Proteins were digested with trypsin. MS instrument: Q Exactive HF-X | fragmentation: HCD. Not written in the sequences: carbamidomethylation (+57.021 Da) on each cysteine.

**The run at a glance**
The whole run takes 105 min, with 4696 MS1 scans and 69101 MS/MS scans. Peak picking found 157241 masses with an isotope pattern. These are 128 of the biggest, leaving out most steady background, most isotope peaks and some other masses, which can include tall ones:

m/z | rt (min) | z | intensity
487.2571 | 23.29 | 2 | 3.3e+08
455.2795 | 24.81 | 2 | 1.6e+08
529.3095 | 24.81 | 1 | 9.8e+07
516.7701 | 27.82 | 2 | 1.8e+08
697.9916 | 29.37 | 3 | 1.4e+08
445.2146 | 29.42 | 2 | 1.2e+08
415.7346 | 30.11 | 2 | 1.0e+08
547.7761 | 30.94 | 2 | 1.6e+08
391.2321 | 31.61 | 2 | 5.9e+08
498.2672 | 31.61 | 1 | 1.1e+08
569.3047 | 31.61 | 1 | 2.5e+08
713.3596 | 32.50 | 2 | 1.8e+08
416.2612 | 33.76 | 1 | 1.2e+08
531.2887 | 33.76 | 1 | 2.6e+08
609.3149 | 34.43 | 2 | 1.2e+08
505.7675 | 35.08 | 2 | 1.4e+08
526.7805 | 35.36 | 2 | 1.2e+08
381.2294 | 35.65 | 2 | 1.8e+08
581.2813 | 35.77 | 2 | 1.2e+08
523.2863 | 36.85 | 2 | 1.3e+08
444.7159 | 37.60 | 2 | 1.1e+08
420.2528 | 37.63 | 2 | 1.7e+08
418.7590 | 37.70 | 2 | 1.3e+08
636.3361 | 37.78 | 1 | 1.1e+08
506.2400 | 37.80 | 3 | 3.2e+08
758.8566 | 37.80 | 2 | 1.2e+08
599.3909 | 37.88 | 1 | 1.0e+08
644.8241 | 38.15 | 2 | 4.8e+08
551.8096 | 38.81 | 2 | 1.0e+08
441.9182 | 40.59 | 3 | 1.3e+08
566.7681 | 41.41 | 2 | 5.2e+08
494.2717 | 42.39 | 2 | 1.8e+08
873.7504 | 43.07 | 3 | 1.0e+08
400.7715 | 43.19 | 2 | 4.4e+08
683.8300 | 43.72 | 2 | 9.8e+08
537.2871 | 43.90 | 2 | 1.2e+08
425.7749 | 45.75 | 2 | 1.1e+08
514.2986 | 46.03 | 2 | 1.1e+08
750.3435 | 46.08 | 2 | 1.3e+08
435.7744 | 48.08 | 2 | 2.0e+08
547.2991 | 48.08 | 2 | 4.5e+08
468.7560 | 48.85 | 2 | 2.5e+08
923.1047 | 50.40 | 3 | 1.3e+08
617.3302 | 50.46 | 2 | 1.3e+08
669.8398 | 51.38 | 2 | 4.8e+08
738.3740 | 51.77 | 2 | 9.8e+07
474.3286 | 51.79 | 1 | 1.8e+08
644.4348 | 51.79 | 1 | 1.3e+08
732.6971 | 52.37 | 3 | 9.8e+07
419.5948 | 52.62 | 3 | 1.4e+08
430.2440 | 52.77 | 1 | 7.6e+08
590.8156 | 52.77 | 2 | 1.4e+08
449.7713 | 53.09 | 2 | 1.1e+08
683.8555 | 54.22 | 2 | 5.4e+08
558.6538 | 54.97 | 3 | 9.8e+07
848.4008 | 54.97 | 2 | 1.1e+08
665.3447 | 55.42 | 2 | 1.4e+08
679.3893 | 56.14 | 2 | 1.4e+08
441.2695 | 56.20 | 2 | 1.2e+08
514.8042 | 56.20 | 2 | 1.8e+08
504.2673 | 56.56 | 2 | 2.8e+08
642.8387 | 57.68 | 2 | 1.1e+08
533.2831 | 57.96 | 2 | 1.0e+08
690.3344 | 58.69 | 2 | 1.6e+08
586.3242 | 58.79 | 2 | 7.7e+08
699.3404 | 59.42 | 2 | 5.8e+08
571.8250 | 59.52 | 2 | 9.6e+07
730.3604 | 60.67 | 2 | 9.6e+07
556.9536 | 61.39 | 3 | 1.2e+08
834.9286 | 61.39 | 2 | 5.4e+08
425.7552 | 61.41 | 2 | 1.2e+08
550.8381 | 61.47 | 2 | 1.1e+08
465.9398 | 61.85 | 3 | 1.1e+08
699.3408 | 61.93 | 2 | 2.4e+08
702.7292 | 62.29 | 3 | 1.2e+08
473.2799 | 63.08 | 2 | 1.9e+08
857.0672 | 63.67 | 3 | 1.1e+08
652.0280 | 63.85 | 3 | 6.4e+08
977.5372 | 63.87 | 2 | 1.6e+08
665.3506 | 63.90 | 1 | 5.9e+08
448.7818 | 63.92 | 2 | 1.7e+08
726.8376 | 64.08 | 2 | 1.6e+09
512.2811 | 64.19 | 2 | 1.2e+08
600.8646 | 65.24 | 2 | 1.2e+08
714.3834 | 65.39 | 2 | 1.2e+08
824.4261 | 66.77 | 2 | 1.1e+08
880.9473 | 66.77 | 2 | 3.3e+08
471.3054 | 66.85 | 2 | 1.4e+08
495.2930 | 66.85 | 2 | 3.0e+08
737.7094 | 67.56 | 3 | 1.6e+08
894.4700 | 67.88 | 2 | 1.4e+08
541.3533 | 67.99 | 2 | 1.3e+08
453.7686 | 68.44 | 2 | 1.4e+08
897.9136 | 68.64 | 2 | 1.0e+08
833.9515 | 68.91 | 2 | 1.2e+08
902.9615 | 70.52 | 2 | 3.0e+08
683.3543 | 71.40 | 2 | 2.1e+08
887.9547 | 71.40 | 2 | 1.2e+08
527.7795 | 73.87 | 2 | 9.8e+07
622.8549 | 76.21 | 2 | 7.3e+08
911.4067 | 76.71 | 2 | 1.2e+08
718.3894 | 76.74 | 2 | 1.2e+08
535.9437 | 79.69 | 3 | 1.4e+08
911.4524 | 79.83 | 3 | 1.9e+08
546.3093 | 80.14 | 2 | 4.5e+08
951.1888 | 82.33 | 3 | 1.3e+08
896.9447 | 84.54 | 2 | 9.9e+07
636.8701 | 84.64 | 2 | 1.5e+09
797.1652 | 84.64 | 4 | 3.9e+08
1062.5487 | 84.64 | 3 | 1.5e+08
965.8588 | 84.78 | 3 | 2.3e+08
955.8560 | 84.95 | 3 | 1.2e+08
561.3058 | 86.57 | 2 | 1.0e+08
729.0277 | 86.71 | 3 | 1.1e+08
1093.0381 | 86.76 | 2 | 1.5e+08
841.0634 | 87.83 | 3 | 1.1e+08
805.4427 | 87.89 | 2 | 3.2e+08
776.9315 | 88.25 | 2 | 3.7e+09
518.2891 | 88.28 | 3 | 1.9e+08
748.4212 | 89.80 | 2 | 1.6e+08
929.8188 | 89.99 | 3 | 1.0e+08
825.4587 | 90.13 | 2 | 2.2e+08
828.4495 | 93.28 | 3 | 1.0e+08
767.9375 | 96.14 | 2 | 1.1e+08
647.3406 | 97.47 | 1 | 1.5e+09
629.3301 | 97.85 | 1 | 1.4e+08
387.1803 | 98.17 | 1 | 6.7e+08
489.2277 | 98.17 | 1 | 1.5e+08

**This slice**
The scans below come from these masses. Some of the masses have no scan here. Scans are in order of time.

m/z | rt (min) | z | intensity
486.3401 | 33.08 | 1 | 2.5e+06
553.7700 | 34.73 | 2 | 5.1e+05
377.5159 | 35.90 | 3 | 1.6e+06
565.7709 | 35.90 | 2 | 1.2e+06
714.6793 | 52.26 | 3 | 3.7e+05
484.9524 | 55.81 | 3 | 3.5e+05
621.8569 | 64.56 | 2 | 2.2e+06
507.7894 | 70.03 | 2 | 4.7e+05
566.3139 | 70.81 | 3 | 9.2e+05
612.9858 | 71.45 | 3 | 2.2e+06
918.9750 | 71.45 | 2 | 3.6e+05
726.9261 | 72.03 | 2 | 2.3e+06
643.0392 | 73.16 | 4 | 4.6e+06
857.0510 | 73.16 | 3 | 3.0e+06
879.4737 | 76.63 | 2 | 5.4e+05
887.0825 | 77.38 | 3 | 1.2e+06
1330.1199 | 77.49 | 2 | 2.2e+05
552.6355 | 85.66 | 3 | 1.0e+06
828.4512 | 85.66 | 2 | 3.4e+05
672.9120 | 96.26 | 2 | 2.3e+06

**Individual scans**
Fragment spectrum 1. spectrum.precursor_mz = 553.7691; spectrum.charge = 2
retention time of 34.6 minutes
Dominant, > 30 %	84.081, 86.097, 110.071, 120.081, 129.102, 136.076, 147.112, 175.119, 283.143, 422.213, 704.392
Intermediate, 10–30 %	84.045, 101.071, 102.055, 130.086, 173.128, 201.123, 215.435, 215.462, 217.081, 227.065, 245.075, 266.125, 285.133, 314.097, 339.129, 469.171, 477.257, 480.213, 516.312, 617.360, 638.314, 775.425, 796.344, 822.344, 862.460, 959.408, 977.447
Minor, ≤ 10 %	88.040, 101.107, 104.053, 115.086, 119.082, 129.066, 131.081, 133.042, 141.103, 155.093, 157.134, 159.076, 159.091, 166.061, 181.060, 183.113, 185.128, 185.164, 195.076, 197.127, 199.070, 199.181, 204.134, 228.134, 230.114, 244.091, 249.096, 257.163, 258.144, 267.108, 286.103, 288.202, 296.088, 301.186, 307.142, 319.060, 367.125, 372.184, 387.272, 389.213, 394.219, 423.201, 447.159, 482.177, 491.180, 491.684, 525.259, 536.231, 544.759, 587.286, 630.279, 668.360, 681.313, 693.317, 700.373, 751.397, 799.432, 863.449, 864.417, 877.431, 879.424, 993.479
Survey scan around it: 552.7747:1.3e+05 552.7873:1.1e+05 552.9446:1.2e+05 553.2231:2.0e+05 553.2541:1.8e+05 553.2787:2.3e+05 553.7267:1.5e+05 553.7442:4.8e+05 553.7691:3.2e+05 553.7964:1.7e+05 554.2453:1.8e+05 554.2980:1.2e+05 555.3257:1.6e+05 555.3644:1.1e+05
Putative IDs:
1. EDSASTEVLR: very high, 99%
Annotation: 84.05 = imm(E-H2O), 86.10 = imm(L/I), 88.04 = imm(D), 102.06 = a1, 175.12 = y1, 217.08 = a2, 227.07 = b2-H2O, 245.08 = b2, 288.20 = y2, 314.10 = b3-H2O, 387.27 = y3, 516.31 = y4, 544.76 = parent-H2O^2, 617.36 = y5, 704.39 = y6, 775.43 = y7, 862.46 = y8

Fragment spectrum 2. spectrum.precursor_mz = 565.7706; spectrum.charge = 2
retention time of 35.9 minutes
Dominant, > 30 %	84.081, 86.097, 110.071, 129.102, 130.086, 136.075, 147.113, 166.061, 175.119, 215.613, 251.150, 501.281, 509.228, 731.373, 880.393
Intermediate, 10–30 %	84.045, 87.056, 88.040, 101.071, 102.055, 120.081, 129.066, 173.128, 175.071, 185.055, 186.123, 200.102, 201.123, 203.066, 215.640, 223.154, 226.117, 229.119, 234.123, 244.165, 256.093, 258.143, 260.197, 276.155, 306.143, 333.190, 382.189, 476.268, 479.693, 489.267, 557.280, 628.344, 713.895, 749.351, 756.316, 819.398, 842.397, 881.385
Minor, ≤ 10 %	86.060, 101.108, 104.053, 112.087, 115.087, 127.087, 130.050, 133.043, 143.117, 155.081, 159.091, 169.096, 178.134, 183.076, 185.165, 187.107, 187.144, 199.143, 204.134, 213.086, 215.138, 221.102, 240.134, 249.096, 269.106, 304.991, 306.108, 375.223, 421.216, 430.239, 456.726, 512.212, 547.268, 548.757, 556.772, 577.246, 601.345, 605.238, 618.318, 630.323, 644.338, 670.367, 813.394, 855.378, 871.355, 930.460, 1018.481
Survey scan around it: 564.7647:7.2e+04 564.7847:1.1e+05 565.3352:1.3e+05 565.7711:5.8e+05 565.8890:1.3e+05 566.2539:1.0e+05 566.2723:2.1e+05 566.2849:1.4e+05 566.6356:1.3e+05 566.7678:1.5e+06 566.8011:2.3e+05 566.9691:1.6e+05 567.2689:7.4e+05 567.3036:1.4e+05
Putative IDs:
1. IHMMENVEK: very high, 99%
Annotation: 84.05 = imm(E-H2O), 84.08 = imm(K-NH3), 86.10 = imm(L/I), 87.06 = imm(N), 101.11 = imm(K), 102.06 = imm(E), 104.05 = imm(M), 110.07 = imm(H), 129.10 = y1-H2O, 130.09 = y1-NH3, 147.11 = y1, 223.15 = a2, 251.15 = b2, 258.14 = y2-H2O, 276.16 = y2, 375.22 = y3, 382.19 = b3, 489.27 = y4, 509.23 = y8^2, 556.77 = parent-H2O^2, 749.35 = y6, 756.32 = b6, 855.38 = b7, 880.39 = y7

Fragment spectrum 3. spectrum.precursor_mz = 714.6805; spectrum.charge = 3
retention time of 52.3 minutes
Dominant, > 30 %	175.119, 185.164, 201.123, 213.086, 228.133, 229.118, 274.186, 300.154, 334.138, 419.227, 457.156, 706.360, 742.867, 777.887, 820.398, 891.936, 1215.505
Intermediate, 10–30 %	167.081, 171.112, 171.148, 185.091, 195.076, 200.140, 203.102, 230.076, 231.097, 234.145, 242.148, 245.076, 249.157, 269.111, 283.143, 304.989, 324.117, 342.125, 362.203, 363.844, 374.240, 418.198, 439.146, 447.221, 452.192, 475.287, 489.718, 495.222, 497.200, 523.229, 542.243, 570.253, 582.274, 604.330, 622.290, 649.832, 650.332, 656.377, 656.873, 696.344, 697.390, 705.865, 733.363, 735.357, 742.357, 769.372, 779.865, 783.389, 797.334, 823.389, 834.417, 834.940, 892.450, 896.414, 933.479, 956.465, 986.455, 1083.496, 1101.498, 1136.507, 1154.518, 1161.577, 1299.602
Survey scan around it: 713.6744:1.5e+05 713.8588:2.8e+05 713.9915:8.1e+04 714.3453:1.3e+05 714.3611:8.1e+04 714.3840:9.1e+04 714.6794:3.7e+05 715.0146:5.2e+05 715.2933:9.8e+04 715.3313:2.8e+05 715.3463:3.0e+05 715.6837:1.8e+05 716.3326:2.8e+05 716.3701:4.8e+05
Putative IDs:
1. ETEDIAGQHEVISEELQSK: very high, 99%
Annotation: 203.10 = a2, 213.09 = b2-H2O, 231.10 = b2, 234.15 = y2, 242.15 = int(IAG), 300.15 = int(DIA), 342.13 = b3-H2O, 362.20 = y3, 457.16 = b4-H2O, 475.29 = y4, 604.33 = y5, 649.83 = y11^2, 650.33 = y11^2+i, 733.36 = y6, 769.37 = y14-NH3^2, 777.89 = y14^2, 820.40 = y7, 834.42 = y15^2, 891.94 = y16^2, 933.48 = y8, 956.47 = y17^2, 1161.58 = y10

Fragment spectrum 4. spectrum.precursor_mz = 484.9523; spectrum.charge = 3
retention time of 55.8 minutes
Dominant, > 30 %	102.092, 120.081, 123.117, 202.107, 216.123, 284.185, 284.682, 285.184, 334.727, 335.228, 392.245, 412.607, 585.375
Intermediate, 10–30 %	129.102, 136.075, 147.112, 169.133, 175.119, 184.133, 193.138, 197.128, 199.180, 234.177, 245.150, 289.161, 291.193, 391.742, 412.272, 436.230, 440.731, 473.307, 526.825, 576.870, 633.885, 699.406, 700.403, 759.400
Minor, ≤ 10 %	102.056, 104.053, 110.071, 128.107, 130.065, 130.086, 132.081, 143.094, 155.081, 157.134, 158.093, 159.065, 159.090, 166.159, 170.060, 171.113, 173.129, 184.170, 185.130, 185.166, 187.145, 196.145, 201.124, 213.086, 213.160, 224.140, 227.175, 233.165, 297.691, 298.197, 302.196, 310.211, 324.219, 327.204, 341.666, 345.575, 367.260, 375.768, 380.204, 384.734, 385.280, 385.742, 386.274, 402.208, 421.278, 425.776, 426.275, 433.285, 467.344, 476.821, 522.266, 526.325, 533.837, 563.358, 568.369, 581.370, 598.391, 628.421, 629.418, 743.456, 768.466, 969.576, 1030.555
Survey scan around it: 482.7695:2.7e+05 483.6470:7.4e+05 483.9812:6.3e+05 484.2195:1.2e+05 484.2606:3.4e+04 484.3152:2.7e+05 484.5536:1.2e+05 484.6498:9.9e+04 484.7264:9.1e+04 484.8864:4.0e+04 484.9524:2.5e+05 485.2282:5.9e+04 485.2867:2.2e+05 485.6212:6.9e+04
Putative IDs:
1. PVILASLGNDPTKK: low, 60%
Annotation: 129.10 = y1-H2O, 130.09 = y1-NH3, 147.11 = y1, 169.13 = a2, 197.13 = b2, 310.21 = b3, 380.20 = y7^2, 473.31 = y4, 563.36 = b6-H2O, 581.37 = b6, 759.40 = y7, 1030.56 = y10

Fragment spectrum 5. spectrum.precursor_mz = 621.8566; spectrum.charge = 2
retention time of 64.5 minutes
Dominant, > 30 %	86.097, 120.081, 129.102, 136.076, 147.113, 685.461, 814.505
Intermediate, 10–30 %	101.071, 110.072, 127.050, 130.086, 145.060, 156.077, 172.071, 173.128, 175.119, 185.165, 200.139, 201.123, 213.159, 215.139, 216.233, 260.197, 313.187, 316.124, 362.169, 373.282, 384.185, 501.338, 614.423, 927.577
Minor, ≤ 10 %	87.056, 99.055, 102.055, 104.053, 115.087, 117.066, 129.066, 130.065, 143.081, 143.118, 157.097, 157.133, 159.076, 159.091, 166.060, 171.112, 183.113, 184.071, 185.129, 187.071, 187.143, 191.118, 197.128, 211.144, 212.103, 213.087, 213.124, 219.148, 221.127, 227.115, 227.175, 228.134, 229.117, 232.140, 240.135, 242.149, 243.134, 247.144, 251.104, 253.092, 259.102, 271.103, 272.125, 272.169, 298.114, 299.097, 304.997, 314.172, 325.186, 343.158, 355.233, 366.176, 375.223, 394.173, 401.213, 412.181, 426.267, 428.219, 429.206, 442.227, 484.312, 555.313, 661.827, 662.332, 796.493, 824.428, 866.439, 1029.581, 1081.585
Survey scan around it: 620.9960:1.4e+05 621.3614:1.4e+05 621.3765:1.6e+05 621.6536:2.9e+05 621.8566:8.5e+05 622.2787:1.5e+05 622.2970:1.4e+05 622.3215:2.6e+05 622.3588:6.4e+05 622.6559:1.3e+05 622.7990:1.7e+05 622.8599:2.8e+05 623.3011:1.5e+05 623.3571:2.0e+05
Putative IDs:
1. GSGNLEAIQIIK: very high, 99%
Annotation: 86.10 = imm(L/I), 87.06 = imm(N), 101.07 = imm(Q), 102.06 = imm(E), 117.07 = a2, 127.05 = b2-H2O, 129.10 = y1-H2O, 130.09 = y1-NH3, 145.06 = b2, 147.11 = y1, 184.07 = b3-H2O, 259.10 = int(SGN), 260.20 = y2, 298.11 = b4-H2O, 299.10 = b4-NH3, 313.19 = int(AIQ), 314.17 = int(LEA), 316.12 = b4, 355.23 = int(IQI), 373.28 = y3, 401.21 = a5, 412.18 = b5-NH3, 426.27 = int(AIQI), 429.21 = b5, 442.23 = int(EAIQ), 484.31 = y4-NH3, 501.34 = y4, 614.42 = y5, 685.46 = y6, 796.49 = y7-H2O, 814.51 = y7, 927.58 = y8

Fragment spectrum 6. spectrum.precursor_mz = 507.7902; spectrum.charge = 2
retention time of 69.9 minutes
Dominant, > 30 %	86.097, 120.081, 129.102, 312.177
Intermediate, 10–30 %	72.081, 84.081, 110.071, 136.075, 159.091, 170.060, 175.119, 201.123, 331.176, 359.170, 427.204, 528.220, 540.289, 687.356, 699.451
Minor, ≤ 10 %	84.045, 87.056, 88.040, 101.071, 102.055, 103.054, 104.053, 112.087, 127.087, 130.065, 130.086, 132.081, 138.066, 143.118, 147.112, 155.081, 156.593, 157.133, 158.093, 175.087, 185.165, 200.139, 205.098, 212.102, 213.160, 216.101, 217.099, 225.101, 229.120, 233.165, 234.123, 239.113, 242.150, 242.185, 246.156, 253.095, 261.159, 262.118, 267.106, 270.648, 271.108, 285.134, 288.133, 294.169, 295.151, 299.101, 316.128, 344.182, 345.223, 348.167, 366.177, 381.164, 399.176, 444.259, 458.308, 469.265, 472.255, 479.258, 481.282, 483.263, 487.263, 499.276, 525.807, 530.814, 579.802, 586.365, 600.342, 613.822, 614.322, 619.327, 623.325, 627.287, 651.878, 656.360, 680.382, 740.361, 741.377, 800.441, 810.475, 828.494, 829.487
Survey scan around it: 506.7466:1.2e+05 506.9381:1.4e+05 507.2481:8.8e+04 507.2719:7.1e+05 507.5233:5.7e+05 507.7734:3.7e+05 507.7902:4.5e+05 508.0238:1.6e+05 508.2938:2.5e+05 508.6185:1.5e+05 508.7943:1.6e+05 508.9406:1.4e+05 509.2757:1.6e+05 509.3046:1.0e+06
Putative IDs:
1. WELQLVAR: very high, 99%
Annotation: 72.08 = imm(V), 84.05 = imm(E-H2O), 86.10 = imm(L/I), 101.07 = imm(Q), 102.06 = imm(E), 112.09 = imm(R-NH3), 158.09 = y1-NH3, 159.09 = imm(W), 175.12 = y1, 246.16 = y2, 288.13 = a2, 316.13 = b2, 345.22 = y3, 458.31 = y4, 499.28 = parent-NH3^2, 586.37 = y5, 699.45 = y6, 810.48 = y7-H2O, 828.49 = y7
Another precursor seems to contribute: NFHEVLKPGGFLFIDHR (4+), giving 262.12 = b2, 312.18 = y2, 399.18 = b3, 427.20 = y3, 528.22 = b4, 540.29 = y4, 627.29 = b5, 687.36 = y5, 800.44 = y6

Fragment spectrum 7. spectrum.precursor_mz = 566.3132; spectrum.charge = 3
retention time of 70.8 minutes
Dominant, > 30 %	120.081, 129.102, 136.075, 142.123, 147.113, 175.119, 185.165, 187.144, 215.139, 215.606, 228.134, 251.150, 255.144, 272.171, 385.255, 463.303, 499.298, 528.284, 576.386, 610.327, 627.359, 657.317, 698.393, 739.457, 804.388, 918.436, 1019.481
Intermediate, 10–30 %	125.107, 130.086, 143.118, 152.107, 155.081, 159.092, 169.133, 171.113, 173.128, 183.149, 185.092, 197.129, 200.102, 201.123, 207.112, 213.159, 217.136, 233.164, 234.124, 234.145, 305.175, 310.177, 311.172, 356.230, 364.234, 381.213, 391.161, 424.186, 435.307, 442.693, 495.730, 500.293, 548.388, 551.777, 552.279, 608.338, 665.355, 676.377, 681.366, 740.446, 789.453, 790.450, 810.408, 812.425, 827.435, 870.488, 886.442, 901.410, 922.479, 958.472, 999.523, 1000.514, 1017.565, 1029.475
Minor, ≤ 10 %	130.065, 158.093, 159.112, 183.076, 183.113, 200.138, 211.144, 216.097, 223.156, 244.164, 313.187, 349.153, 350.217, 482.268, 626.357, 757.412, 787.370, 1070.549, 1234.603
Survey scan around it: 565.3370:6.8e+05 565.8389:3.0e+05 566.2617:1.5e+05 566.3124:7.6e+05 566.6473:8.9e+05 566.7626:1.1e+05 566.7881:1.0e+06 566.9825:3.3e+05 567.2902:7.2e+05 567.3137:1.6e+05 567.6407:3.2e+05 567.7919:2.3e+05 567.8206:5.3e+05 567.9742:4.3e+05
Putative IDs:
1. IVIHLYMEAQNLPR: very high, 99%
Annotation: 136.08 = imm(Y), 158.09 = y1-NH3, 175.12 = y1, 185.17 = a2, 213.16 = b2, 255.14 = y2-NH3, 272.17 = y2, 350.22 = int(VIH), 364.23 = int(IHL), 385.26 = y3, 435.31 = a4, 463.30 = b4, 482.27 = y4-NH3, 499.30 = y4, 548.39 = a5, 576.39 = b5, 610.33 = y5-NH3, 627.36 = y5, 681.37 = y6-NH3, 698.39 = y6, 810.41 = y7-NH3, 827.44 = y7, 870.49 = b7, 958.47 = y8, 999.52 = b8

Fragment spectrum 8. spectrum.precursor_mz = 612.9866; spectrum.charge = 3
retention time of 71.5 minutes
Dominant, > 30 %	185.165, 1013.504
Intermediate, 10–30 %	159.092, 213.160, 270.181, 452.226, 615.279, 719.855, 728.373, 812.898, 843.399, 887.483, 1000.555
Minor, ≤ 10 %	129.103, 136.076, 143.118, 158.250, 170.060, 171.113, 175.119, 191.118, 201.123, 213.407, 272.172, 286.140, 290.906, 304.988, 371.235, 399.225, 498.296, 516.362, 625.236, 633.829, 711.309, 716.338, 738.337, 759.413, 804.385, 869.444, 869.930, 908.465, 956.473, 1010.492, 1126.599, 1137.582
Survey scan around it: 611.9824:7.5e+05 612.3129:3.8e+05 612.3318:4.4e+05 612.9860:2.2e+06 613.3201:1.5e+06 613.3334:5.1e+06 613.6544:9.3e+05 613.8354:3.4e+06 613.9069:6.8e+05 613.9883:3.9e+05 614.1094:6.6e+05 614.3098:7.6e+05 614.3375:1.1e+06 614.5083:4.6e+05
Putative IDs:
1. VLWGN[+0.9840]EHIQGSPFPVR: high, 95%
Annotation: 159.09 = imm(W), 175.12 = y1, 185.17 = a2, 213.16 = b2, 371.24 = y3, 633.83 = y11^2, 719.86 = y13^2, 759.41 = y7, 804.39 = y14-NH3^2, 812.90 = y14^2, 869.44 = y15^2, 887.48 = y8, 1000.56 = y9

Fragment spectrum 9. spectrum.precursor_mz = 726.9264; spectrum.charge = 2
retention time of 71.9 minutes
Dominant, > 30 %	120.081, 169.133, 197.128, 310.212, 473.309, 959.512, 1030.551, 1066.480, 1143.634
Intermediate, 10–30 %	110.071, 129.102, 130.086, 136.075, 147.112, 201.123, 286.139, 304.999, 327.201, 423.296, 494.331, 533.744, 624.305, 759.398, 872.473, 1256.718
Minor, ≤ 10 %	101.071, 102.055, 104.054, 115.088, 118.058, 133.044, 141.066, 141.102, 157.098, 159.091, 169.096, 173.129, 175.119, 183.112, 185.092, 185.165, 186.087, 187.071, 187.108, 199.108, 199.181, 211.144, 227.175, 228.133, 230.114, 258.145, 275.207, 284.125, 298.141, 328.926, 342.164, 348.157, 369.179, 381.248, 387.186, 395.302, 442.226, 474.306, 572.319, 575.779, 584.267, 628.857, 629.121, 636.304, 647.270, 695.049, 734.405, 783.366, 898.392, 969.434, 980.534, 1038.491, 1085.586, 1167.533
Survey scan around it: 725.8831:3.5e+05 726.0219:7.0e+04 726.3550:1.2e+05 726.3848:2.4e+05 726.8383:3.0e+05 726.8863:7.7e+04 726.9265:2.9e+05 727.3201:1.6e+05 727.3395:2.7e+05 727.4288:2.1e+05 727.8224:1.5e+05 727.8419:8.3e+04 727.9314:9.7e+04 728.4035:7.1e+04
Putative IDs:
1. PVILASLGNDPTKK: very high, 99%
Annotation: 129.10 = y1-H2O, 130.09 = y1-NH3, 147.11 = y1, 169.13 = a2, 173.13 = int(SL-CO), 183.11 = int(SL-H2O), 197.13 = b2, 199.11 = int(PT), 199.18 = int(IL-CO), 201.12 = int(SL), 227.18 = int(IL), 258.15 = int(SLG), 275.21 = y2, 310.21 = b3, 327.20 = int(PTK), 395.30 = a4, 423.30 = b4, 442.23 = int(DPTK), 473.31 = y4, 494.33 = b5, 572.32 = y11^2, 628.86 = y12^2, 759.40 = y7, 959.51 = y9, 980.53 = b10, 1030.55 = y10, 1143.63 = y11, 1256.72 = y12

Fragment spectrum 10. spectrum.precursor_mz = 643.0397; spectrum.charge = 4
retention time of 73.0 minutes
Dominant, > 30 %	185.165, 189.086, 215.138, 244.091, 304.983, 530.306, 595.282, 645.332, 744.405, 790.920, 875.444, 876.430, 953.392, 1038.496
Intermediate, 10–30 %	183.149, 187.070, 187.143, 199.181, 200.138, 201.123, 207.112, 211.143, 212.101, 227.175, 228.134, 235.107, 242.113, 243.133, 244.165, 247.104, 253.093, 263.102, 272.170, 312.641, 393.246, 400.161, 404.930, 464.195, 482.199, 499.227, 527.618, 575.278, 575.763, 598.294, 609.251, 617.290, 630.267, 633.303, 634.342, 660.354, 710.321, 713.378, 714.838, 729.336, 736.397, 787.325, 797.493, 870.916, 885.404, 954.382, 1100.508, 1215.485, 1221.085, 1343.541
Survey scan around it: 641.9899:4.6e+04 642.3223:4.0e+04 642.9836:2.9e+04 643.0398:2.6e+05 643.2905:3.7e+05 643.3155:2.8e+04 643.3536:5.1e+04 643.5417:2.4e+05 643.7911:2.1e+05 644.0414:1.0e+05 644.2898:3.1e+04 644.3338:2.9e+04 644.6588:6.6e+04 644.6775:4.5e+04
Putative IDs:
1. STAGDTHLGGEDFDQYMVDHFVK: high, 90%
Annotation: 189.09 = b2, 228.13 = int(LGG), 242.11 = b3-H2O, 244.09 = int(AGD), 393.25 = y3, 400.16 = int(DHF), 499.23 = int(VDHF), 530.31 = y4, 575.28 = y9-NH3^2, 645.33 = y5, 714.84 = y11^2, 744.41 = y6, 875.44 = y7, 954.38 = b18-NH3^2, 1038.50 = y8

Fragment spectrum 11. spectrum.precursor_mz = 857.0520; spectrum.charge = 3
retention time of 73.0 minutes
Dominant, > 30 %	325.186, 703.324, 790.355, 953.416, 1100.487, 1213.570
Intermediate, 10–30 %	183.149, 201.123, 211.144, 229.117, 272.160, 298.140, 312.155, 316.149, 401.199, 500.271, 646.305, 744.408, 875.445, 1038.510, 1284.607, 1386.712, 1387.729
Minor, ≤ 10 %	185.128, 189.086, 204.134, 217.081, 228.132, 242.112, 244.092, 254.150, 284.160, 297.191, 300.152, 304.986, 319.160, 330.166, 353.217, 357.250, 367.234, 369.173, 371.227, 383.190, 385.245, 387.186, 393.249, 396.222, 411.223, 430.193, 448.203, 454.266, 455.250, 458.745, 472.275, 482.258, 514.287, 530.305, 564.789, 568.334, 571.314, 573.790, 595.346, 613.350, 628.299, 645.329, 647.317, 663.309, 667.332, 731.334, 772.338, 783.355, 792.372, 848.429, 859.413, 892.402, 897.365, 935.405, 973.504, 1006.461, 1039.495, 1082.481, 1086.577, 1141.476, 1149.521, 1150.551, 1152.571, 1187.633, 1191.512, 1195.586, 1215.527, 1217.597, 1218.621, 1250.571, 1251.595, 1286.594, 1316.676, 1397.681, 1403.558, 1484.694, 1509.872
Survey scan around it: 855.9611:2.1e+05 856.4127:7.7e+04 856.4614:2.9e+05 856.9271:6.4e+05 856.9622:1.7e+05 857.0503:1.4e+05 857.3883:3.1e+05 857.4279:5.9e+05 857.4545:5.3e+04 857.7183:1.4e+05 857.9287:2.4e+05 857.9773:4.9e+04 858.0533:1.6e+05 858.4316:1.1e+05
Same neutral mass as scan 10, in a different charge state and at about the same time. The peaks in common include scan 10's b2, y3, y4, y5, y6, y7 and y8.
Putative IDs:
1. STAGDTHLGGEDFDQYMVDHFVK: high, 90%
Annotation: 189.09 = b2, 242.11 = b3-H2O, 393.25 = y3, 530.31 = y4, 628.30 = y5-NH3, 645.33 = y5, 744.41 = y6, 772.34 = y12^2, 783.36 = b8, 875.45 = y7, 1038.51 = y8, 1141.48 = b12, 1149.52 = y9-NH3, 1403.56 = b14

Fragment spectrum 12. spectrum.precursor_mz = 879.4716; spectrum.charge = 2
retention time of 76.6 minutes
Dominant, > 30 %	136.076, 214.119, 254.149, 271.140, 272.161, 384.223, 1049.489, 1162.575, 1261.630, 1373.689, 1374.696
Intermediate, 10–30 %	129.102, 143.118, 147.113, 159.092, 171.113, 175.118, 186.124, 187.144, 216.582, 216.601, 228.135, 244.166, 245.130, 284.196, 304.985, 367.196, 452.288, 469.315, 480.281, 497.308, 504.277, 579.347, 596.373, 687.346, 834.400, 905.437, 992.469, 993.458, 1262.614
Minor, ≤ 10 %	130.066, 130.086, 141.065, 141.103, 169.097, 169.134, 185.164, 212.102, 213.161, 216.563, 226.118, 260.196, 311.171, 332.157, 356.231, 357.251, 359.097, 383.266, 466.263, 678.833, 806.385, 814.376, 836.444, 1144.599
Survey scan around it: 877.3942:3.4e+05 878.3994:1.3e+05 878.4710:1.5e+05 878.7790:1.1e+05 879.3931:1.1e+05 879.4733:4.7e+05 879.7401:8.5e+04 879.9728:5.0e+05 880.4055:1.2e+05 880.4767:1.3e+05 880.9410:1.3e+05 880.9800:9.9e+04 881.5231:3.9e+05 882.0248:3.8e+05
Putative IDs:
1. NVGLLVLGSANTDESLR: very high, 99%
Annotation: 143.12 = int(GL-CO), 171.11 = int(GL), 175.12 = y1, 185.16 = int(LV-CO), 186.12 = a2, 213.16 = int(LV), 214.12 = b2, 271.14 = b3, 284.20 = int(GLL), 356.23 = a4, 367.20 = b4-NH3, 383.27 = int(VGLL), 384.22 = b4, 469.32 = a5, 480.28 = b5-NH3, 497.31 = b5, 504.28 = y4, 579.35 = b6-NH3, 596.37 = b6, 834.40 = y7, 905.44 = y8, 992.47 = y9, 1049.49 = y10, 1162.58 = y11, 1261.63 = y12, 1374.70 = y13

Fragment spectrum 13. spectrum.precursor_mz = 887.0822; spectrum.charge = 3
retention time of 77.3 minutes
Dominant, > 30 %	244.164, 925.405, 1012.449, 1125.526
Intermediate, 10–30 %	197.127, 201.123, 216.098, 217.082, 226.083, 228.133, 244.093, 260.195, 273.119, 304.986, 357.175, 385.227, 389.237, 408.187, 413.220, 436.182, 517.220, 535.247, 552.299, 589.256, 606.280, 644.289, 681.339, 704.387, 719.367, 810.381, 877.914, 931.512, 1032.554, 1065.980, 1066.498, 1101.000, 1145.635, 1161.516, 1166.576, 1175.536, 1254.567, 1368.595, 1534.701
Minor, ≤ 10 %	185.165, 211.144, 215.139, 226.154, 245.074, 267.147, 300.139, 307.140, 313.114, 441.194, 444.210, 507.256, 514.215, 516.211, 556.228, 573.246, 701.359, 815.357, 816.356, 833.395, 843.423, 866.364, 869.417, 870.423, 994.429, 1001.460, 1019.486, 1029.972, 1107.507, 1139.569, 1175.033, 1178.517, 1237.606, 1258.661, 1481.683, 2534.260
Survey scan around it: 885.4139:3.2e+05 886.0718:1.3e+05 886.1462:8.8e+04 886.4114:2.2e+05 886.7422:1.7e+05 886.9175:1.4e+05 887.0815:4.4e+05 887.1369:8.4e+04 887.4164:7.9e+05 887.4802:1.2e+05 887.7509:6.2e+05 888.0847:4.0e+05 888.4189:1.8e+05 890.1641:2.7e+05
Putative IDs:
1. TGNYVALNESEINELSDEEYELK: very high, 99%
Annotation: 201.12 = int(LS), 216.10 = int(NE-CO), 217.08 = int(ES), 226.08 = int(NE-H2O), 228.13 = int(LN), 244.09 = int(NE), 245.07 = int(DE), 260.20 = y2, 273.12 = b3, 357.18 = int(LNE), 389.24 = y3, 408.19 = a4, 436.18 = b4, 507.26 = a5, 535.25 = b5, 552.30 = y4, 589.26 = b6-NH3, 606.28 = b6, 681.34 = y5, 701.36 = b7-H2O, 719.37 = b7, 810.38 = y6, 833.40 = b8, 925.41 = y7, 994.43 = y8-H2O, 1012.45 = y8, 1107.51 = y9-H2O, 1125.53 = y9, 1161.52 = b11-NH3, 1178.52 = b11, 1254.57 = y10, 1368.60 = y11, 1481.68 = y12, 1534.70 = b14

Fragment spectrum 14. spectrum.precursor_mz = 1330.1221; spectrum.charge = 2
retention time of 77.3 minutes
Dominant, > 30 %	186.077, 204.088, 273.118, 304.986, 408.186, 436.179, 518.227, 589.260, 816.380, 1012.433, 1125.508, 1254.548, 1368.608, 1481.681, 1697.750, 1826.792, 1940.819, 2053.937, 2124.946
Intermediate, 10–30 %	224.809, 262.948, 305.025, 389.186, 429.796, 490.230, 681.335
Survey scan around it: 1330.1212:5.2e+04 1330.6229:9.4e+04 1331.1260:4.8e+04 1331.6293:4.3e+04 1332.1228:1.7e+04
The same neutral mass as scan 13, at another charge and at about the same time. Recurring here: that scan's b3, b4, y5, y8, y9, y10, y11 and y12.
Putative IDs:
1. TGNYVALNESEINELSDEEYELK: high, 90%
Annotation: 273.12 = b3, 436.18 = b4, 589.26 = b6-NH3, 681.34 = y5, 816.38 = b8-NH3, 1012.43 = y8, 1125.51 = y9, 1254.55 = y10, 1368.61 = y11, 1481.68 = y12, 1697.75 = y14, 1826.79 = y15, 1940.82 = y16, 2053.94 = y17, 2124.95 = y18

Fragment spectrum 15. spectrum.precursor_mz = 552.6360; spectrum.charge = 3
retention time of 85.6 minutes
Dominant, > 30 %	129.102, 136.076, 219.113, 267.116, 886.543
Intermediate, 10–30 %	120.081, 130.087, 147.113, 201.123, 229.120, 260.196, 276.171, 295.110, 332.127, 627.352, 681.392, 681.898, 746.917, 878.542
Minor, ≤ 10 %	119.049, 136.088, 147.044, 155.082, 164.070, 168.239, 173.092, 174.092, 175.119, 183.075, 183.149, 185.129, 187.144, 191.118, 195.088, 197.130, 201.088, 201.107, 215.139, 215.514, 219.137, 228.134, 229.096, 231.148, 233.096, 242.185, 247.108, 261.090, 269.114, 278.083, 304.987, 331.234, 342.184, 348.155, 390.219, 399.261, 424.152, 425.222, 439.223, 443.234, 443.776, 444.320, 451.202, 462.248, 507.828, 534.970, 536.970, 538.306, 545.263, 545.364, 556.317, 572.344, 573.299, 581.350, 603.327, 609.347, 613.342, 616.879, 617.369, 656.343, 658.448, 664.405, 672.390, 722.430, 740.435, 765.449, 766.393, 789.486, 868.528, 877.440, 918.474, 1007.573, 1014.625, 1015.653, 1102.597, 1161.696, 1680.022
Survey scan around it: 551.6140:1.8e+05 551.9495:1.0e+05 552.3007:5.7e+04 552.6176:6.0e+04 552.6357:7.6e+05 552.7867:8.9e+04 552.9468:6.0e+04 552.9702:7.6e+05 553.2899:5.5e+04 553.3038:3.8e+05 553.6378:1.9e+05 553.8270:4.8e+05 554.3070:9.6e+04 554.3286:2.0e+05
Putative IDs:
1. YMEAFKPMLTLALK: very high, 99%
Annotation: 120.08 = imm(F), 129.10 = y1-H2O, 130.09 = y1-NH3, 136.08 = imm(Y), 147.11 = y1, 173.09 = int(EA-CO), 183.08 = int(EA-H2O), 185.13 = int(LA), 187.14 = int(LT-CO), 191.12 = int(AF-CO), 197.13 = int(LT-H2O), 201.09 = int(EA), 215.14 = int(LT), 219.11 = int(AF), 233.10 = int(ME-CO), 242.19 = y2-H2O, 260.20 = y2, 261.09 = int(ME), 267.12 = a2, 276.17 = int(FK), 295.11 = b2, 331.23 = y3, 332.13 = int(MEA), 342.18 = int(PML), 348.16 = int(EAF), 399.26 = int(LTLA), 424.15 = b3, 443.23 = int(PMLT), 443.78 = y8^2, 444.32 = y4, 507.83 = y9^2, 545.36 = y5, 556.32 = int(PMLTL), 572.34 = y10-H2O^2, 581.35 = y10^2, 616.88 = y11^2, 627.35 = int(PMLTLA), 658.45 = y6, 672.39 = y12-H2O^2, 681.39 = y12^2, 681.90 = y12^2+i, 746.92 = y13^2, 789.49 = y7, 868.53 = y8-H2O, 886.54 = y8, 1014.63 = y9, 1161.70 = y10

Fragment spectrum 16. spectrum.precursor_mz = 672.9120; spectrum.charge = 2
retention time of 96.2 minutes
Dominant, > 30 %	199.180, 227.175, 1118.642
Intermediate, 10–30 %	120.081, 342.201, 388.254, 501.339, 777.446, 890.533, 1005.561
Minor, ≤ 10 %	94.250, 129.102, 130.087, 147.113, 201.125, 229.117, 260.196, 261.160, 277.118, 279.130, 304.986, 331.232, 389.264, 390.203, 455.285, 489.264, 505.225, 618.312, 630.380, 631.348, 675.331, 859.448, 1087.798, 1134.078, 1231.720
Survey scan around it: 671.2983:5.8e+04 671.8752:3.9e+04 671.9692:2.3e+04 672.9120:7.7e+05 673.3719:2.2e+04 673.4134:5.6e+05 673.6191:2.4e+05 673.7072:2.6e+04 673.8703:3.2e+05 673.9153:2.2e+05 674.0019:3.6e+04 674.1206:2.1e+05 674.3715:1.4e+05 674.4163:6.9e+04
Putative IDs:
1. LILDLFEIGALK: very high, 99%
Annotation: 120.08 = imm(F), 129.10 = y1-H2O, 130.09 = y1-NH3, 147.11 = y1, 199.18 = a2, 201.13 = int(LD-CO), 227.18 = b2, 229.12 = int(LD), 260.20 = y2, 261.16 = int(LF), 277.12 = int(FE), 331.23 = y3, 342.20 = int(ILD), 388.25 = y4, 390.20 = int(LFE), 455.29 = b4, 501.34 = y5, 505.23 = int(DLFE), 630.38 = y6, 777.45 = y7, 890.53 = y8, 1005.56 = y9, 1118.64 = y10, 1231.72 = y11

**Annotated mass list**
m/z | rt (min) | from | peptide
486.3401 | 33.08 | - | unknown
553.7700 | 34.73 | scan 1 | EDSASTEVLR
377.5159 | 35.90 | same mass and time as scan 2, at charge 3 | IHMMENVEK
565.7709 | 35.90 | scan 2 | IHMMENVEK
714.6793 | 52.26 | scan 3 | ETEDIAGQHEVISEELQSK
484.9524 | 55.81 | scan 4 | PVILASLGNDPTKK (uncertain)
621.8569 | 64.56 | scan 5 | GSGNLEAIQIIK
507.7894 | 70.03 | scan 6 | WELQLVAR
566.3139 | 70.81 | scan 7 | IVIHLYMEAQNLPR
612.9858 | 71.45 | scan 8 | VLWGN[+0.9840]EHIQGSPFPVR
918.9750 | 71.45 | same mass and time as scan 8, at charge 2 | VLWGN[+0.9840]EHIQGSPFPVR
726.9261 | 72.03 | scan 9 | PVILASLGNDPTKK
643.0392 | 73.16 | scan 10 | STAGDTHLGGEDFDQYMVDHFVK
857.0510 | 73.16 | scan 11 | STAGDTHLGGEDFDQYMVDHFVK
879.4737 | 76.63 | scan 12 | NVGLLVLGSANTDESLR
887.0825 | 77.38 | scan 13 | TGNYVALNESEINELSDEEYELK
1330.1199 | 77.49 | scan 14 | TGNYVALNESEINELSDEEYELK
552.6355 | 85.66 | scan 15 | YMEAFKPMLTLALK
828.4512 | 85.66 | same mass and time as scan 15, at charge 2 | YMEAFKPMLTLALK
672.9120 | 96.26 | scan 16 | LILDLFEIGALK